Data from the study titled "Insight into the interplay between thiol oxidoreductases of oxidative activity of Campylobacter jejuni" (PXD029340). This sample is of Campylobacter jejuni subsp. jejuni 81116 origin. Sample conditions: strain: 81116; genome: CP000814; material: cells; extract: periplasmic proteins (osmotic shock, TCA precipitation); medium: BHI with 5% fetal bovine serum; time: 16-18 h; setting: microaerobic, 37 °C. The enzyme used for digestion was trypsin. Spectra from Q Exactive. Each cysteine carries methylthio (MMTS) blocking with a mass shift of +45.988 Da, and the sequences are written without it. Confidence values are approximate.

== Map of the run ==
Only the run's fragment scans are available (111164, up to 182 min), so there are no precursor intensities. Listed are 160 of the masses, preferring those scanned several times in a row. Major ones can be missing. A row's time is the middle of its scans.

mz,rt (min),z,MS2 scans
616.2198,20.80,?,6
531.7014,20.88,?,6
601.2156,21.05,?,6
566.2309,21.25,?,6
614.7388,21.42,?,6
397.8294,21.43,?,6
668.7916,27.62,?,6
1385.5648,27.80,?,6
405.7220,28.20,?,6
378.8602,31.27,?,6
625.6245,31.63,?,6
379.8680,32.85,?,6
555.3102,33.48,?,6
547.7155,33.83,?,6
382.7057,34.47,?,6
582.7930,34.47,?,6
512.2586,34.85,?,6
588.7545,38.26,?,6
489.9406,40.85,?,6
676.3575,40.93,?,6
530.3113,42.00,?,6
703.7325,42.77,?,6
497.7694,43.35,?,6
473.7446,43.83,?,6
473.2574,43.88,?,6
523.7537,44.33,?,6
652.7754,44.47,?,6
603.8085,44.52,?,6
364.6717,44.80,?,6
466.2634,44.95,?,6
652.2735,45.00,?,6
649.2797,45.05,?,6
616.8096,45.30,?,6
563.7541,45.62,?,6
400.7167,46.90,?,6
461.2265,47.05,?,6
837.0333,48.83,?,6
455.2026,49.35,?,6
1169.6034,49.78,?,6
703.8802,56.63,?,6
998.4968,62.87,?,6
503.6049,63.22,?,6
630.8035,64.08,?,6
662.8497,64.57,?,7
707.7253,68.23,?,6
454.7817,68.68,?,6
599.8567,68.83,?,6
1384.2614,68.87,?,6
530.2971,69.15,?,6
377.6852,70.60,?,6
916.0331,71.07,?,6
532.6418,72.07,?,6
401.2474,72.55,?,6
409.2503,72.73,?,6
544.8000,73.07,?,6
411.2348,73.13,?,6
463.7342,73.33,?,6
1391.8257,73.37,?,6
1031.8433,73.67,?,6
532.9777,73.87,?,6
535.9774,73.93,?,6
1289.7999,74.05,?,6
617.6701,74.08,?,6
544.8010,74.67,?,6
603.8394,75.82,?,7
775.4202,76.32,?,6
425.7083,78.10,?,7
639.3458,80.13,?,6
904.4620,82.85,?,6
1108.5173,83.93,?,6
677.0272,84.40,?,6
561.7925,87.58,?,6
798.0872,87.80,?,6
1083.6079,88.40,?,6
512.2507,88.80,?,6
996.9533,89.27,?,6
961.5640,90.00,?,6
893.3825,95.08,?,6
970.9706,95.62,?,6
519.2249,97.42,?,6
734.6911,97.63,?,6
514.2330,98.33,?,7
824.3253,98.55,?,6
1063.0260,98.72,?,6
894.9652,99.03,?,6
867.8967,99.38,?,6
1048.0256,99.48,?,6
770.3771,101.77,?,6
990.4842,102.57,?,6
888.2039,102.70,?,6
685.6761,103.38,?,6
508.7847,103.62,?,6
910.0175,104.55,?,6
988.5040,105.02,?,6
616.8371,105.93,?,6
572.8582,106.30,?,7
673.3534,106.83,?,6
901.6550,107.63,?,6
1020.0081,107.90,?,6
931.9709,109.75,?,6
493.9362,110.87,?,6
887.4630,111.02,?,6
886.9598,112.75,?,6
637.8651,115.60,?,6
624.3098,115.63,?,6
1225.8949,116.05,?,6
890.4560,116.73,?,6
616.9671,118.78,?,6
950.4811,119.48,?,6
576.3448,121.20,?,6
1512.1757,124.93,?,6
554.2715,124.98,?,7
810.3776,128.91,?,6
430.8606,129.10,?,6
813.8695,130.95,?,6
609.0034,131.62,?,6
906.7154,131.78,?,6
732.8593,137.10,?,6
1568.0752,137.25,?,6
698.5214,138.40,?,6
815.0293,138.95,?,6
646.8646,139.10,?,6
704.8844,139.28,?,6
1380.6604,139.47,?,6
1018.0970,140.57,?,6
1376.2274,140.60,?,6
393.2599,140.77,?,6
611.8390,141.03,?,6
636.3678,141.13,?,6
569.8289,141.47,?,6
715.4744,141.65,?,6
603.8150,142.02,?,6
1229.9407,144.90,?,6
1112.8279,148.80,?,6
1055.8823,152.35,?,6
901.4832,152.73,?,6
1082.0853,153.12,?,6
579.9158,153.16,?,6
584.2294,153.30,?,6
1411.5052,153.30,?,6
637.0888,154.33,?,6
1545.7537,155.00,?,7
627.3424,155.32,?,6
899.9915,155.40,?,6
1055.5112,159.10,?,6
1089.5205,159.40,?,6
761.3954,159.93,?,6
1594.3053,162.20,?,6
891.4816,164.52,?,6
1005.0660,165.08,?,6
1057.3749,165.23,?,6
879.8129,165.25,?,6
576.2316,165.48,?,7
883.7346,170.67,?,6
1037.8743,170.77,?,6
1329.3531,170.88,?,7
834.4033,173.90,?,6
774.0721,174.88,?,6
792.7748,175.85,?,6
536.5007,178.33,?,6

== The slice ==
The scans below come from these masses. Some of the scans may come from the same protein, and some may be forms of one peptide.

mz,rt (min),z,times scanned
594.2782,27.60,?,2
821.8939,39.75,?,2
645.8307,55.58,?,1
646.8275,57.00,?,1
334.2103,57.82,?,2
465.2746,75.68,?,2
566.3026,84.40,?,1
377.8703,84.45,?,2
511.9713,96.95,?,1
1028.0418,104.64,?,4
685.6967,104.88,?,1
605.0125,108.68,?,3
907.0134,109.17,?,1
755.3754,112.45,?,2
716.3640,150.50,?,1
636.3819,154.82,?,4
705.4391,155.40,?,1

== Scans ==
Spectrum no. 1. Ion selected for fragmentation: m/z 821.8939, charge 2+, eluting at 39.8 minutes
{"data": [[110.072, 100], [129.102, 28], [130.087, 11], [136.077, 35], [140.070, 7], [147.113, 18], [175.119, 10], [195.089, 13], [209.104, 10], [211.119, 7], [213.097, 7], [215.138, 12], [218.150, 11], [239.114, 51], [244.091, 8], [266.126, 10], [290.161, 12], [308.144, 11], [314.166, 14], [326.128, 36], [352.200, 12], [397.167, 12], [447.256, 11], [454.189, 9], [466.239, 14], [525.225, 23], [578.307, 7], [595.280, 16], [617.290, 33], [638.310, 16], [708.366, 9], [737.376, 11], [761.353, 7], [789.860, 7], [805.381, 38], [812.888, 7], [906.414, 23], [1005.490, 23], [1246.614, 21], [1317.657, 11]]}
What each peak is:
147.113 y1 +K
218.150 y2 +A
447.256 y5 +SAA
906.414 y10
1005.490 y11 +V
1246.614 y14 +GAI
1317.657 y15 +A
326.128 b3 +MGH
397.167 b4 +A
454.189 b5 +G
525.225 b6 +A
638.310 b7 +I
737.376 b8 +V
129.102 y1-H2O
130.087 y1-NH3
812.888 prec-H2O(2+)
195.089 internal-GH
209.104 internal-HA
266.126 internal-GHA
110.072 H immonium
Peptide: MGHAGAIVGSADESAAAK
Conf.: 99%
Source protein: Succinate--CoA ligase [ADP-forming] subunit alpha (sucD, Q0PAY2)

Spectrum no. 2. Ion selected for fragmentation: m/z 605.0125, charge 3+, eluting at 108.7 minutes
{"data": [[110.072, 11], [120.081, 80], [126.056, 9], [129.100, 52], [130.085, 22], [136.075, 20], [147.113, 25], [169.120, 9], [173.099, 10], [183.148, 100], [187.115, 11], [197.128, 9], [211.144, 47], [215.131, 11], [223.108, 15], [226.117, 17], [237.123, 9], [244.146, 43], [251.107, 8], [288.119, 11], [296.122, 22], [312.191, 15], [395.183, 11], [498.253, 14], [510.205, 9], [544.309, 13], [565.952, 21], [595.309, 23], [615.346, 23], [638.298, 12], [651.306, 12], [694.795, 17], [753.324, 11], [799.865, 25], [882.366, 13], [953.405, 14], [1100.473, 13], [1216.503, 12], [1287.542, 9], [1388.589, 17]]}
What each peak is:
147.113 y1 +K
244.146 y5(2+)
544.309 y6 +G
615.346 y7 +A
130.085 y1-NH3
120.081 F immonium
Peptide: ENISKPVVAFIAGATAPK
Conf.: 60%
Alternatives: another sequence or form 40%
Source protein: Succinate--CoA ligase [ADP-forming] subunit alpha (sucD, Q0PAY2), if the peptide is right

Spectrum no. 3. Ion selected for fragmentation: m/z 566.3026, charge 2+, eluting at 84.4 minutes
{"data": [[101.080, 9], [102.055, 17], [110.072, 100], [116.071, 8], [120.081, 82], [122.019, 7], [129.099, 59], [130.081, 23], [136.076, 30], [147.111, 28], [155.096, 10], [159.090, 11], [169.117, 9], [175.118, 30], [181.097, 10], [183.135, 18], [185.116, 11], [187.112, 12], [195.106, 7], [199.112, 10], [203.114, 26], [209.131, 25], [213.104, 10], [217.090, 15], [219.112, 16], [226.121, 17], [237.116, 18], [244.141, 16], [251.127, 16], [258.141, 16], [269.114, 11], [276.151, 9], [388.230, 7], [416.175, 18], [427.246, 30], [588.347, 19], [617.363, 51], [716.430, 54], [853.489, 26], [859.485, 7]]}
What each peak is:
175.118 y1 +R
617.363 y5
716.430 y6 +V
853.489 y7 +H
427.246 y7(2+)
416.175 b3 +FMH
102.055 E immonium
110.072 H immonium
120.081 F immonium
Peptide: FMHVSELLR
Conf.: 99%
Source protein: UDP-N-acetylglucosamine 1-carboxyvinyltransferase (murA, A8FLR7)

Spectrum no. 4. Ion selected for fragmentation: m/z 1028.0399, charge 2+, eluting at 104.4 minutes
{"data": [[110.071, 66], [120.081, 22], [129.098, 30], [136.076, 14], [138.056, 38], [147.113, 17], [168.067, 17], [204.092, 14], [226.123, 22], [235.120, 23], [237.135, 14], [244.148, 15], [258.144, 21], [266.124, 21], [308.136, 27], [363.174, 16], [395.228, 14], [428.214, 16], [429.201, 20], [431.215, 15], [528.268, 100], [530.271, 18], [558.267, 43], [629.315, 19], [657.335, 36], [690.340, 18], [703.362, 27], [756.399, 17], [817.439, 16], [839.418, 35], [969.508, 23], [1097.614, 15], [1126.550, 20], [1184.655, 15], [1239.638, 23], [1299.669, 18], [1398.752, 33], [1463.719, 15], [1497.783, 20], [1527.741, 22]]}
What each peak is:
147.113 y1 +K
703.362 y6
1097.614 y10
1184.655 y11 +S
1299.669 y12 +D
1398.752 y13 +V
558.267 b5
657.335 b6 +V
756.399 b7 +V
528.268 b10(2+) +DSP
1126.550 b11 +A
1239.638 b12 +L
258.144 y2-NH3
629.315 y5-NH3
530.271 a5
237.135 internal-HV
429.201 internal-IGEE
110.071 H immonium
136.076 Y immonium
Peptide: SYGIHVVDSPALIGEEIQK
Conf.: 99%
Source protein: Succinate--CoA ligase [ADP-forming] subunit alpha (sucD, Q0PAY2)

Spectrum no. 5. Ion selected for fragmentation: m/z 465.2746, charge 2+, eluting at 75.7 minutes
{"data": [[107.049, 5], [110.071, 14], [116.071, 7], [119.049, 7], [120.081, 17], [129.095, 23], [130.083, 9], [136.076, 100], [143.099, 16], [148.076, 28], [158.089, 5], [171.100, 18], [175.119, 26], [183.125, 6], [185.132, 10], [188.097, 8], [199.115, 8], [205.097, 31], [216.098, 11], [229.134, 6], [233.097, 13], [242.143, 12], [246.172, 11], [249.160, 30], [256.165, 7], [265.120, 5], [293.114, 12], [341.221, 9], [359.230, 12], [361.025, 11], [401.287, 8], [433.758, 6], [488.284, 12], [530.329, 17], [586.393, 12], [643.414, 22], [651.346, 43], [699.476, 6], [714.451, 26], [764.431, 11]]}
What each peak is:
175.119 y1 +R
401.287 y3 +IL
530.329 y4 +E
643.414 y5 +L
714.451 y6 +A
216.098 b2 +NT
Peptide: NTALEILR
Conf.: 99%
Source protein: Cysteine synthase B (cysM, P71128)

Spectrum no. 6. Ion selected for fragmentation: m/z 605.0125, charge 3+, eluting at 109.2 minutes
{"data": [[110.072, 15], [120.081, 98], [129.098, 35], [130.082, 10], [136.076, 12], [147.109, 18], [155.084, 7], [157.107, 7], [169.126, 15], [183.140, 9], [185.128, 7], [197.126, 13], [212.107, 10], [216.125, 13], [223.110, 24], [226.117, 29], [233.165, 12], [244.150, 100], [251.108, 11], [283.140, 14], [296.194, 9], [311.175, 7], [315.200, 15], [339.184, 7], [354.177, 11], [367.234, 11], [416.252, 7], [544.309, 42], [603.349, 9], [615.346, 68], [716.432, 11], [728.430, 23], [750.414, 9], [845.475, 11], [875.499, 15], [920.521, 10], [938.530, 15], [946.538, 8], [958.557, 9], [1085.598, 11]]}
What each peak is:
315.200 y3 +APK
416.252 y4 +T
244.150 y5(2+) +A
544.309 y6 +G
615.346 y7 +A
728.430 y8 +I
875.499 y9 +F
946.538 y10 +A
938.530 b9
1085.598 b10 +F
750.414 b7-H2O
920.521 b9-H2O
185.128 internal-IA
296.194 internal-PVV
367.234 internal-PVVA
120.081 F immonium
Peptide: ENISKPVVAFIAGATAPK
Conf.: 90%
Source protein: Succinate--CoA ligase [ADP-forming] subunit alpha (sucD, Q0PAY2)

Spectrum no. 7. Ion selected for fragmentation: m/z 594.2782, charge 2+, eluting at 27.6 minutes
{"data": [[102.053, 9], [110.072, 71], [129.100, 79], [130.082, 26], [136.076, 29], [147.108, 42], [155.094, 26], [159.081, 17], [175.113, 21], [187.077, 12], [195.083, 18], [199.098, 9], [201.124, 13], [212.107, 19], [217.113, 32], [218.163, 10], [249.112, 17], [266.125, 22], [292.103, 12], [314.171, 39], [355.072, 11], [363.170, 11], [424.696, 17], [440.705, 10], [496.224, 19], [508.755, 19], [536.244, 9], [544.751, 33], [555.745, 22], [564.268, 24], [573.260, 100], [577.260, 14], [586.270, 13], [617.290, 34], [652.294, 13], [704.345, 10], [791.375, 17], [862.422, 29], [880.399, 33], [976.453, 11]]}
What each peak is:
704.345 y6
791.375 y7 +S
862.422 y8 +A
976.453 y9 +N
212.107 b2 +NP
201.124 y2-NH3
102.053 E immonium
Peptide: NPNASEEDIAK
Conf.: 90%
Source protein: Disulfide bond formation protein DsbI (dsbI, A0A5T0PZR5)

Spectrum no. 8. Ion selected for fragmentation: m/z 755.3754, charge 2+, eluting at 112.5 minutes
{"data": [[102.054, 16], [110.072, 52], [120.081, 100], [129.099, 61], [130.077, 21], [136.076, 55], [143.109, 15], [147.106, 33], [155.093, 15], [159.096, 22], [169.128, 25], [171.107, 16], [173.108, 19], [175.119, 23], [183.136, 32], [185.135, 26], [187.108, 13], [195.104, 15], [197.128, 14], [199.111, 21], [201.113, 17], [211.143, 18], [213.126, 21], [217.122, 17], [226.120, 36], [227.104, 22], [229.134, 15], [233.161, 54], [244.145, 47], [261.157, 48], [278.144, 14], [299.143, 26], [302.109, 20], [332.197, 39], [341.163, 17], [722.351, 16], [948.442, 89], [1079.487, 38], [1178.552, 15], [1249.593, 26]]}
What each peak is:
175.119 y1 +R
722.351 y6
948.442 y8 +PE
1079.487 y9 +M
1178.552 y10 +V
1249.593 y11 +A
261.157 b2 +FI
332.197 b3 +A
102.054 E immonium
120.081 F immonium
Peptide: FIAVMPESMSLER
Conf.: 99%
Source protein: Cysteine synthase B (cysM, P71128)

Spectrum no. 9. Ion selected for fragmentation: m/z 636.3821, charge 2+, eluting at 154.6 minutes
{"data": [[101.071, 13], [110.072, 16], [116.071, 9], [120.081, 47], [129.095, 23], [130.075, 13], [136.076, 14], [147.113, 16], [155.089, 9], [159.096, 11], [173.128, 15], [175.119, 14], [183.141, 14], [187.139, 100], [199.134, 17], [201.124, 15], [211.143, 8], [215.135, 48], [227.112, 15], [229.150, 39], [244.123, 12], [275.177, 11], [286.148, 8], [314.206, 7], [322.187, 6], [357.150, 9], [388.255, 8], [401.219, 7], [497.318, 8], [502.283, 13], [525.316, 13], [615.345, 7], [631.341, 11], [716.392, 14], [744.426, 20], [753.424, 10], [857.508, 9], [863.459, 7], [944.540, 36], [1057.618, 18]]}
What each peak is:
147.113 y1 +K
388.255 y4 +LGA
631.341 y6 +EN
744.426 y7 +L
857.508 y8 +L
944.540 y9 +S
1057.618 y10 +I
215.135 b2 +TL
201.124 y2-NH3
314.206 internal-LIS
Peptide: TLISLLENLGAK
Conf.: 99%
Source protein: UDP-N-acetylglucosamine 1-carboxyvinyltransferase (murA, A8FLR7)

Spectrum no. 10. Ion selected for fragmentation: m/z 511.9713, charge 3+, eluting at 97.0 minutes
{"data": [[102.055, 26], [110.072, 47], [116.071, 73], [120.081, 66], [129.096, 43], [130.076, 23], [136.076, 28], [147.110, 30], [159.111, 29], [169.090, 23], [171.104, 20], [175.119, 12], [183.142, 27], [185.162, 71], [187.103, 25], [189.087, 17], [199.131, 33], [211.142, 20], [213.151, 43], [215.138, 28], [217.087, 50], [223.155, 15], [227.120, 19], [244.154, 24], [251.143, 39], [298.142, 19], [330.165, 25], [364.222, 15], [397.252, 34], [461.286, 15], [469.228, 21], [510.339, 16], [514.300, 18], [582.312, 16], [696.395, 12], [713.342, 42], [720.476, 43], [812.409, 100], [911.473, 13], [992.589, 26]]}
What each peak is:
147.110 y1 +K
397.252 y3 +HL
199.131 y3(2+)
510.339 y4 +I
720.476 y6 +PI
992.589 y9 +GNT
911.473 b9
298.142 b3-H2O
159.111 a2
330.165 internal-SEL
461.286 internal-PIIH
102.055 E immonium
110.072 H immonium
Peptide: VSELIGNTPIIHLK
Conf.: 90%
Source protein: Cysteine synthase B (cysM, P71128)

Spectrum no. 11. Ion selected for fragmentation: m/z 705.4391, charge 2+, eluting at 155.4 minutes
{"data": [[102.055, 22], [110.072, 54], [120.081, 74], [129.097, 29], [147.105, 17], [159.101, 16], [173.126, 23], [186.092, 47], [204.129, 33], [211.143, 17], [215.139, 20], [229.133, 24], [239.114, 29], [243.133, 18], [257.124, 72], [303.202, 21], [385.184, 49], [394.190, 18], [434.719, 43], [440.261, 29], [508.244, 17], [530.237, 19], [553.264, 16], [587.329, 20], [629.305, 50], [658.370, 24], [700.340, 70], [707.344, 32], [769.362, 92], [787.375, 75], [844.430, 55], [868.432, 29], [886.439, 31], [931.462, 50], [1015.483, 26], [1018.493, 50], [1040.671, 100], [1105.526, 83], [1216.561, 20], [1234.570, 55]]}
What each peak is:
1040.671 y10
257.124 b3 +NAA
239.114 b3-H2O
229.133 a3
Peptide: NAALPLIVSSILAK
Conf.: 60%
Alternatives: another sequence or form 40%
Source protein: UDP-N-acetylglucosamine 1-carboxyvinyltransferase (murA, A8FLR7), if the peptide is right

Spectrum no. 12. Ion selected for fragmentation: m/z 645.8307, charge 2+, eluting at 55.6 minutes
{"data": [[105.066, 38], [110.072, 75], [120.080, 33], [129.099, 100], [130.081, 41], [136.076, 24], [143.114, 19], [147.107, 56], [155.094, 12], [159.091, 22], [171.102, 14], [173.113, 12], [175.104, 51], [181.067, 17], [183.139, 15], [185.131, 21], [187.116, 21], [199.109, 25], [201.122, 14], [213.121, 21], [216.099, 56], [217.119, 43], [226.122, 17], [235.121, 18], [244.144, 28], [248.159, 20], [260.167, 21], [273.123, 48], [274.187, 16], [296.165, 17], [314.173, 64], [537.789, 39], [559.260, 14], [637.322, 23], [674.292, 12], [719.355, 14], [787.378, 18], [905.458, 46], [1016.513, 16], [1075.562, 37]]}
What each peak is:
719.355 y6
905.458 y8 +SV
1075.562 y10 +GI
216.099 b2 +SQ
273.123 b3 +G
637.322 prec-NH3(2+)
Peptide: SQGISVENESLK
Conf.: 90%
Source protein: DUF4261 domain-containing protein (QQI97_000635, A0AAD2UUL6)

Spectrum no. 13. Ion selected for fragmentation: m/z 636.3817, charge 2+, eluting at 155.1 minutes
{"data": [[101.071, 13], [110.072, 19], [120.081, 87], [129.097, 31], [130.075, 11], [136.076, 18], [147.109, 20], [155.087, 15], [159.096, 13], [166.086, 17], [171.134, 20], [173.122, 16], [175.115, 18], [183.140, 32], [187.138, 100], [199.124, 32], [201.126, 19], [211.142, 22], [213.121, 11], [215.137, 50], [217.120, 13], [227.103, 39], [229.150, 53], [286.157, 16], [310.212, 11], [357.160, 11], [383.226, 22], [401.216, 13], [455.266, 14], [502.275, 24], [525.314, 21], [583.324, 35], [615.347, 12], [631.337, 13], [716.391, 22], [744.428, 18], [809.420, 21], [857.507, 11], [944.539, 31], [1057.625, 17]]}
The same precursor as scan 9. Shared peaks include scan 9's b2, y6, y7, y8, y9 and y10.
What each peak is:
631.337 y6
744.428 y7 +L
857.507 y8 +L
944.539 y9 +S
1057.625 y10 +I
215.137 b2 +TL
201.126 y2-NH3
310.212 b3-H2O
Peptide: TLISLLENLGAK
Conf.: 90%
Source protein: UDP-N-acetylglucosamine 1-carboxyvinyltransferase (murA, A8FLR7)

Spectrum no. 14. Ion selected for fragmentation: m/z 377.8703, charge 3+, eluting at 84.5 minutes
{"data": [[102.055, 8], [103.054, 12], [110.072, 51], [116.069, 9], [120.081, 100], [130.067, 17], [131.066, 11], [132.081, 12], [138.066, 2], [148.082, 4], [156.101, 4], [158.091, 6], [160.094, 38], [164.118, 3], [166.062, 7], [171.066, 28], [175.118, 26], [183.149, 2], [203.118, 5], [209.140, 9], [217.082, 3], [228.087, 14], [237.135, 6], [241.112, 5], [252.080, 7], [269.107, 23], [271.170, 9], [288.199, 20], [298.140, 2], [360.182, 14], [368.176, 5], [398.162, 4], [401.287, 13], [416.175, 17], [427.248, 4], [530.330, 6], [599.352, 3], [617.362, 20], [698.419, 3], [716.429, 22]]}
The same neutral mass as scan 3, at another charge and at about the same time. Recurring here: that scan's b3, y1, y5, y6 and y7(2+).
What each peak is:
175.118 y1 +R
401.287 y3 +LL
530.330 y4 +E
617.362 y5 +S
716.429 y6 +V
427.248 y7(2+) +H
416.175 b3 +FMH
158.091 y1-NH3
599.352 y5-H2O
698.419 y6-H2O
398.162 b3-H2O
209.140 internal-HV-CO
217.082 internal-SE
237.135 internal-HV
241.112 internal-MH-CO
269.107 internal-MH
368.176 internal-MHV
102.055 E immonium
110.072 H immonium
120.081 F immonium
Peptide: FMHVSELLR
Conf.: 99%
Source protein: UDP-N-acetylglucosamine 1-carboxyvinyltransferase (murA, A8FLR7)

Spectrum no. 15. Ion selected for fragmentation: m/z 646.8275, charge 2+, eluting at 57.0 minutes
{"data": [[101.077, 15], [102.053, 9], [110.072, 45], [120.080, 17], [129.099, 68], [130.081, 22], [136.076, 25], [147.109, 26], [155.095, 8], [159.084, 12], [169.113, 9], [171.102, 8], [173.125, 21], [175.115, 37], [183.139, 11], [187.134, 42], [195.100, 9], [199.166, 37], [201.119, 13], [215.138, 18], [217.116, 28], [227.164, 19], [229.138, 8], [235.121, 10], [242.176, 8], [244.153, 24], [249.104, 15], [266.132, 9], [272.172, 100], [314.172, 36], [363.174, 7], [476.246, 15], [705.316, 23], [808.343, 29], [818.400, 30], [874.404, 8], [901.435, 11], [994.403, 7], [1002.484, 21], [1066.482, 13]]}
What each peak is:
476.246 y4
705.316 y6 +ND
818.400 y7 +L
1066.482 y9 +TM[Oxidation]
1002.484 y9-CH4SO
901.435 b8-NH3
Peptide: ILTM[Oxidation]LNDTAER
Conf.: 90%
Source protein: Cysteine synthase B (cysM, P71128)

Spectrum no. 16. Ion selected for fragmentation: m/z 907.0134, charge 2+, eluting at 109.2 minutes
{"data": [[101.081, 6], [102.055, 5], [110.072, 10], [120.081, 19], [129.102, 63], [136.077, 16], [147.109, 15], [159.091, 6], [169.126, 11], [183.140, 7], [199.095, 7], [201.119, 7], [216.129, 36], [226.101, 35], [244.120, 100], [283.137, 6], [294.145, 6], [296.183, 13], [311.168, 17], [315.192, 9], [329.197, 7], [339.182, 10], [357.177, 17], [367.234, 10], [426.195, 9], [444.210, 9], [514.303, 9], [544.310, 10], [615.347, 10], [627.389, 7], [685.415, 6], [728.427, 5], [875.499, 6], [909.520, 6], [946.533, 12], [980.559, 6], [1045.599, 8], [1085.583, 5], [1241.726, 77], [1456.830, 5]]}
The same neutral mass as scan 6, in a different charge state and at about the same time. Shared peaks include scan 6's y6, y7, y8, y9 and y10.
What each peak is:
544.310 y6
615.347 y7 +A
728.427 y8 +I
875.499 y9 +F
946.533 y10 +A
1045.599 y11 +V
1241.726 y13 +PV
685.415 y14(2+) +K
357.177 b3 +ENI
444.210 b4 +S
129.102 y1-H2O
514.303 y11-H2O(2+)
426.195 b4-H2O
102.055 a1
367.234 internal-PVVA
627.389 internal-PVVAFI
120.081 F immonium
Peptide: ENISKPVVAFIAGATAPK
Conf.: 99%
Source protein: Succinate--CoA ligase [ADP-forming] subunit alpha (sucD, Q0PAY2)

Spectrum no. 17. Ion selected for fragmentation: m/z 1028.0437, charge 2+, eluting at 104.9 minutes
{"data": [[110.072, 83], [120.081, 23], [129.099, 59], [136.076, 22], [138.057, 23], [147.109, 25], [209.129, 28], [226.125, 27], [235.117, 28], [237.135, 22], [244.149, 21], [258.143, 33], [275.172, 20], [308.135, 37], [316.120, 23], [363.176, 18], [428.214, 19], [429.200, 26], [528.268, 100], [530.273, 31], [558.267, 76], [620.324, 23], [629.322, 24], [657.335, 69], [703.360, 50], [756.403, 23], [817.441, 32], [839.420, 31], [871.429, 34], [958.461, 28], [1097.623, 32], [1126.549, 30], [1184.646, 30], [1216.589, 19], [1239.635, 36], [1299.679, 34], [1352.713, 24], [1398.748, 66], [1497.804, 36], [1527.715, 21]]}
The same precursor as scan 4. The peaks in common include scan 4's b7, b11, b12, y6, y10, y11, y12 and y13.
What each peak is:
275.172 y2 +QK
703.360 y6
1097.623 y10
1184.646 y11 +S
1299.679 y12 +D
1398.748 y13 +V
1497.804 y14 +V
558.267 b5
657.335 b6 +V
756.403 b7 +V
871.429 b8 +D
958.461 b9 +S
1126.549 b11 +PA
1239.635 b12 +L
620.324 b12(2+)
1352.713 b13 +I
258.143 y2-NH3
530.273 a5
237.135 internal-HV
429.200 internal-IGEE
110.072 H immonium
136.076 Y immonium
Peptide: SYGIHVVDSPALIGEEIQK
Conf.: 99%
Source protein: Succinate--CoA ligase [ADP-forming] subunit alpha (sucD, Q0PAY2)

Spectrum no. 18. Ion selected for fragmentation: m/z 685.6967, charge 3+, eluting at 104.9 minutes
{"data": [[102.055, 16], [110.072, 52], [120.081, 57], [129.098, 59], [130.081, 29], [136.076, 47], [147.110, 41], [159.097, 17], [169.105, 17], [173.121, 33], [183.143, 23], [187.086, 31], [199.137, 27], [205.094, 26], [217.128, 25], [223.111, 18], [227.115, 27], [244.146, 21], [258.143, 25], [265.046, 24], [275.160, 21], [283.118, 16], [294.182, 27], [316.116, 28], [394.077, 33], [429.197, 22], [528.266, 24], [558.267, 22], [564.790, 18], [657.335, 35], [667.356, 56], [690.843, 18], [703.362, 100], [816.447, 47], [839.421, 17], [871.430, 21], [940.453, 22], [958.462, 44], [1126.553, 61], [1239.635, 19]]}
Same neutral mass as scan 4, at another charge. Recurring here: scan 4's b5, b6, b10(2+), b11, b12 and y6.
What each peak is:
703.362 y6
816.447 y7 +I
558.267 b5
657.335 b6 +V
871.430 b8 +VD
958.462 b9 +S
528.266 b10(2+) +P
1126.553 b11 +A
1239.635 b12 +L
258.143 y2-NH3
940.453 b9-H2O
316.116 internal-GEE
429.197 internal-IGEE
102.055 E immonium
110.072 H immonium
136.076 Y immonium
Peptide: SYGIHVVDSPALIGEEIQK
Conf.: 99%
Source protein: Succinate--CoA ligase [ADP-forming] subunit alpha (sucD, Q0PAY2)

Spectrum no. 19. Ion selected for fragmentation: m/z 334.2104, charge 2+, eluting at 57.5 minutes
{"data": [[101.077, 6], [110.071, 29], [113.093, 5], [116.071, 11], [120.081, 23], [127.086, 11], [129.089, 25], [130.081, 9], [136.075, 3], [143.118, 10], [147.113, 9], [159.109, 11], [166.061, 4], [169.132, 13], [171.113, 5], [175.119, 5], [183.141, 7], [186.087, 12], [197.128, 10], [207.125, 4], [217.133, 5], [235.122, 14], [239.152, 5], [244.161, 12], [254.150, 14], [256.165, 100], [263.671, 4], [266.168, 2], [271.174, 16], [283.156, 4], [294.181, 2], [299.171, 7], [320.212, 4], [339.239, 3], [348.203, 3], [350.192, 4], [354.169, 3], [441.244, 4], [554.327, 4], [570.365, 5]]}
What each peak is: no assignments
Peptide: unknown

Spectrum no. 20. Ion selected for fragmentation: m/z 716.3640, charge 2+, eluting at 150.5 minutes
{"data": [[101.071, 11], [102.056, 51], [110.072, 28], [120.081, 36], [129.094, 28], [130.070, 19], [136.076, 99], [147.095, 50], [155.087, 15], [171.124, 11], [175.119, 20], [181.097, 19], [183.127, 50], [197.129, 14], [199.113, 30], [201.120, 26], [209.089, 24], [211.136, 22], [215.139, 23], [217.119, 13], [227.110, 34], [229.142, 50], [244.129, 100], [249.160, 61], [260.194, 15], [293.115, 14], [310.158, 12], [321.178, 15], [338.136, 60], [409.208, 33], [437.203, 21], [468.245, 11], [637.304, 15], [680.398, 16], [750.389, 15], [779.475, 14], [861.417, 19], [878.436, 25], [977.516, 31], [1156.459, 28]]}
What each peak is:
260.194 y2 +LK
637.304 y5 +CEV
750.389 y6 +L
878.436 y7 +Q
977.516 y8 +V
861.417 y7-NH3
209.089 b2-H2O
338.136 b3-H2O
437.203 b4-H2O
102.056 a1
101.071 Q immonium
Peptide: EPEVVQLCEVLK
Conf.: 90%
Source protein: UDP-N-acetylglucosamine 1-carboxyvinyltransferase (murA, A8FLR7)

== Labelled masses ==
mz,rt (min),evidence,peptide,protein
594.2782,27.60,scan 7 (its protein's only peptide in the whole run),NPNASEEDIAK,dsbI (rests on one peptide)
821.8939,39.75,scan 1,MGHAGAIVGSADESAAAK,sucD
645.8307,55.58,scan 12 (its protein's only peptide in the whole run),SQGISVENESLK,DUF4261 domain-containing protein (A0AAD2UUL6) (rests on one peptide)
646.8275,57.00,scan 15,ILTM[Oxidation]LNDTAER,cysM
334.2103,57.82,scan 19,unlabelled,-
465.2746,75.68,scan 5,NTALEILR,cysM
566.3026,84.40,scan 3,FMHVSELLR,murA
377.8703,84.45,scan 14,FMHVSELLR,murA
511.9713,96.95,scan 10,VSELIGNTPIIHLK,cysM
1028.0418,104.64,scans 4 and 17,SYGIHVVDSPALIGEEIQK,sucD
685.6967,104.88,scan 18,SYGIHVVDSPALIGEEIQK,sucD
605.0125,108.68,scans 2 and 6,ENISKPVVAFIAGATAPK,sucD
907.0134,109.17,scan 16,ENISKPVVAFIAGATAPK,sucD
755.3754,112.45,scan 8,FIAVMPESMSLER,cysM
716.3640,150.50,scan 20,EPEVVQLCEVLK,murA
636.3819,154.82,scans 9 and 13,TLISLLENLGAK,murA
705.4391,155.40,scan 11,NAALPLIVSSILAK (uncertain),"murA, if the peptide is right"

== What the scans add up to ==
- Scans 1, 4, 6, 16, 17 and 18: 3 peptides of Succinate--CoA ligase [ADP-forming] subunit alpha (sucD, Q0PAY2). These scans cover residues 224-241, 245-262 and 268-286 of its 289 residues. Scan 2 may belong here too.
- Scans 3, 9, 13, 14 and 20: 3 peptides of UDP-N-acetylglucosamine 1-carboxyvinyltransferase (murA, A8FLR7). These scans cover residues 52-63, 187-198 and 332-340 of its 418 residues. Scan 11 may belong here too.
- Scans 5, 8, 10 and 15: 4 peptides of Cysteine synthase B (cysM, P71128). These scans cover residues 7-20, 86-98, 153-160 and 281-291 of its 299 residues.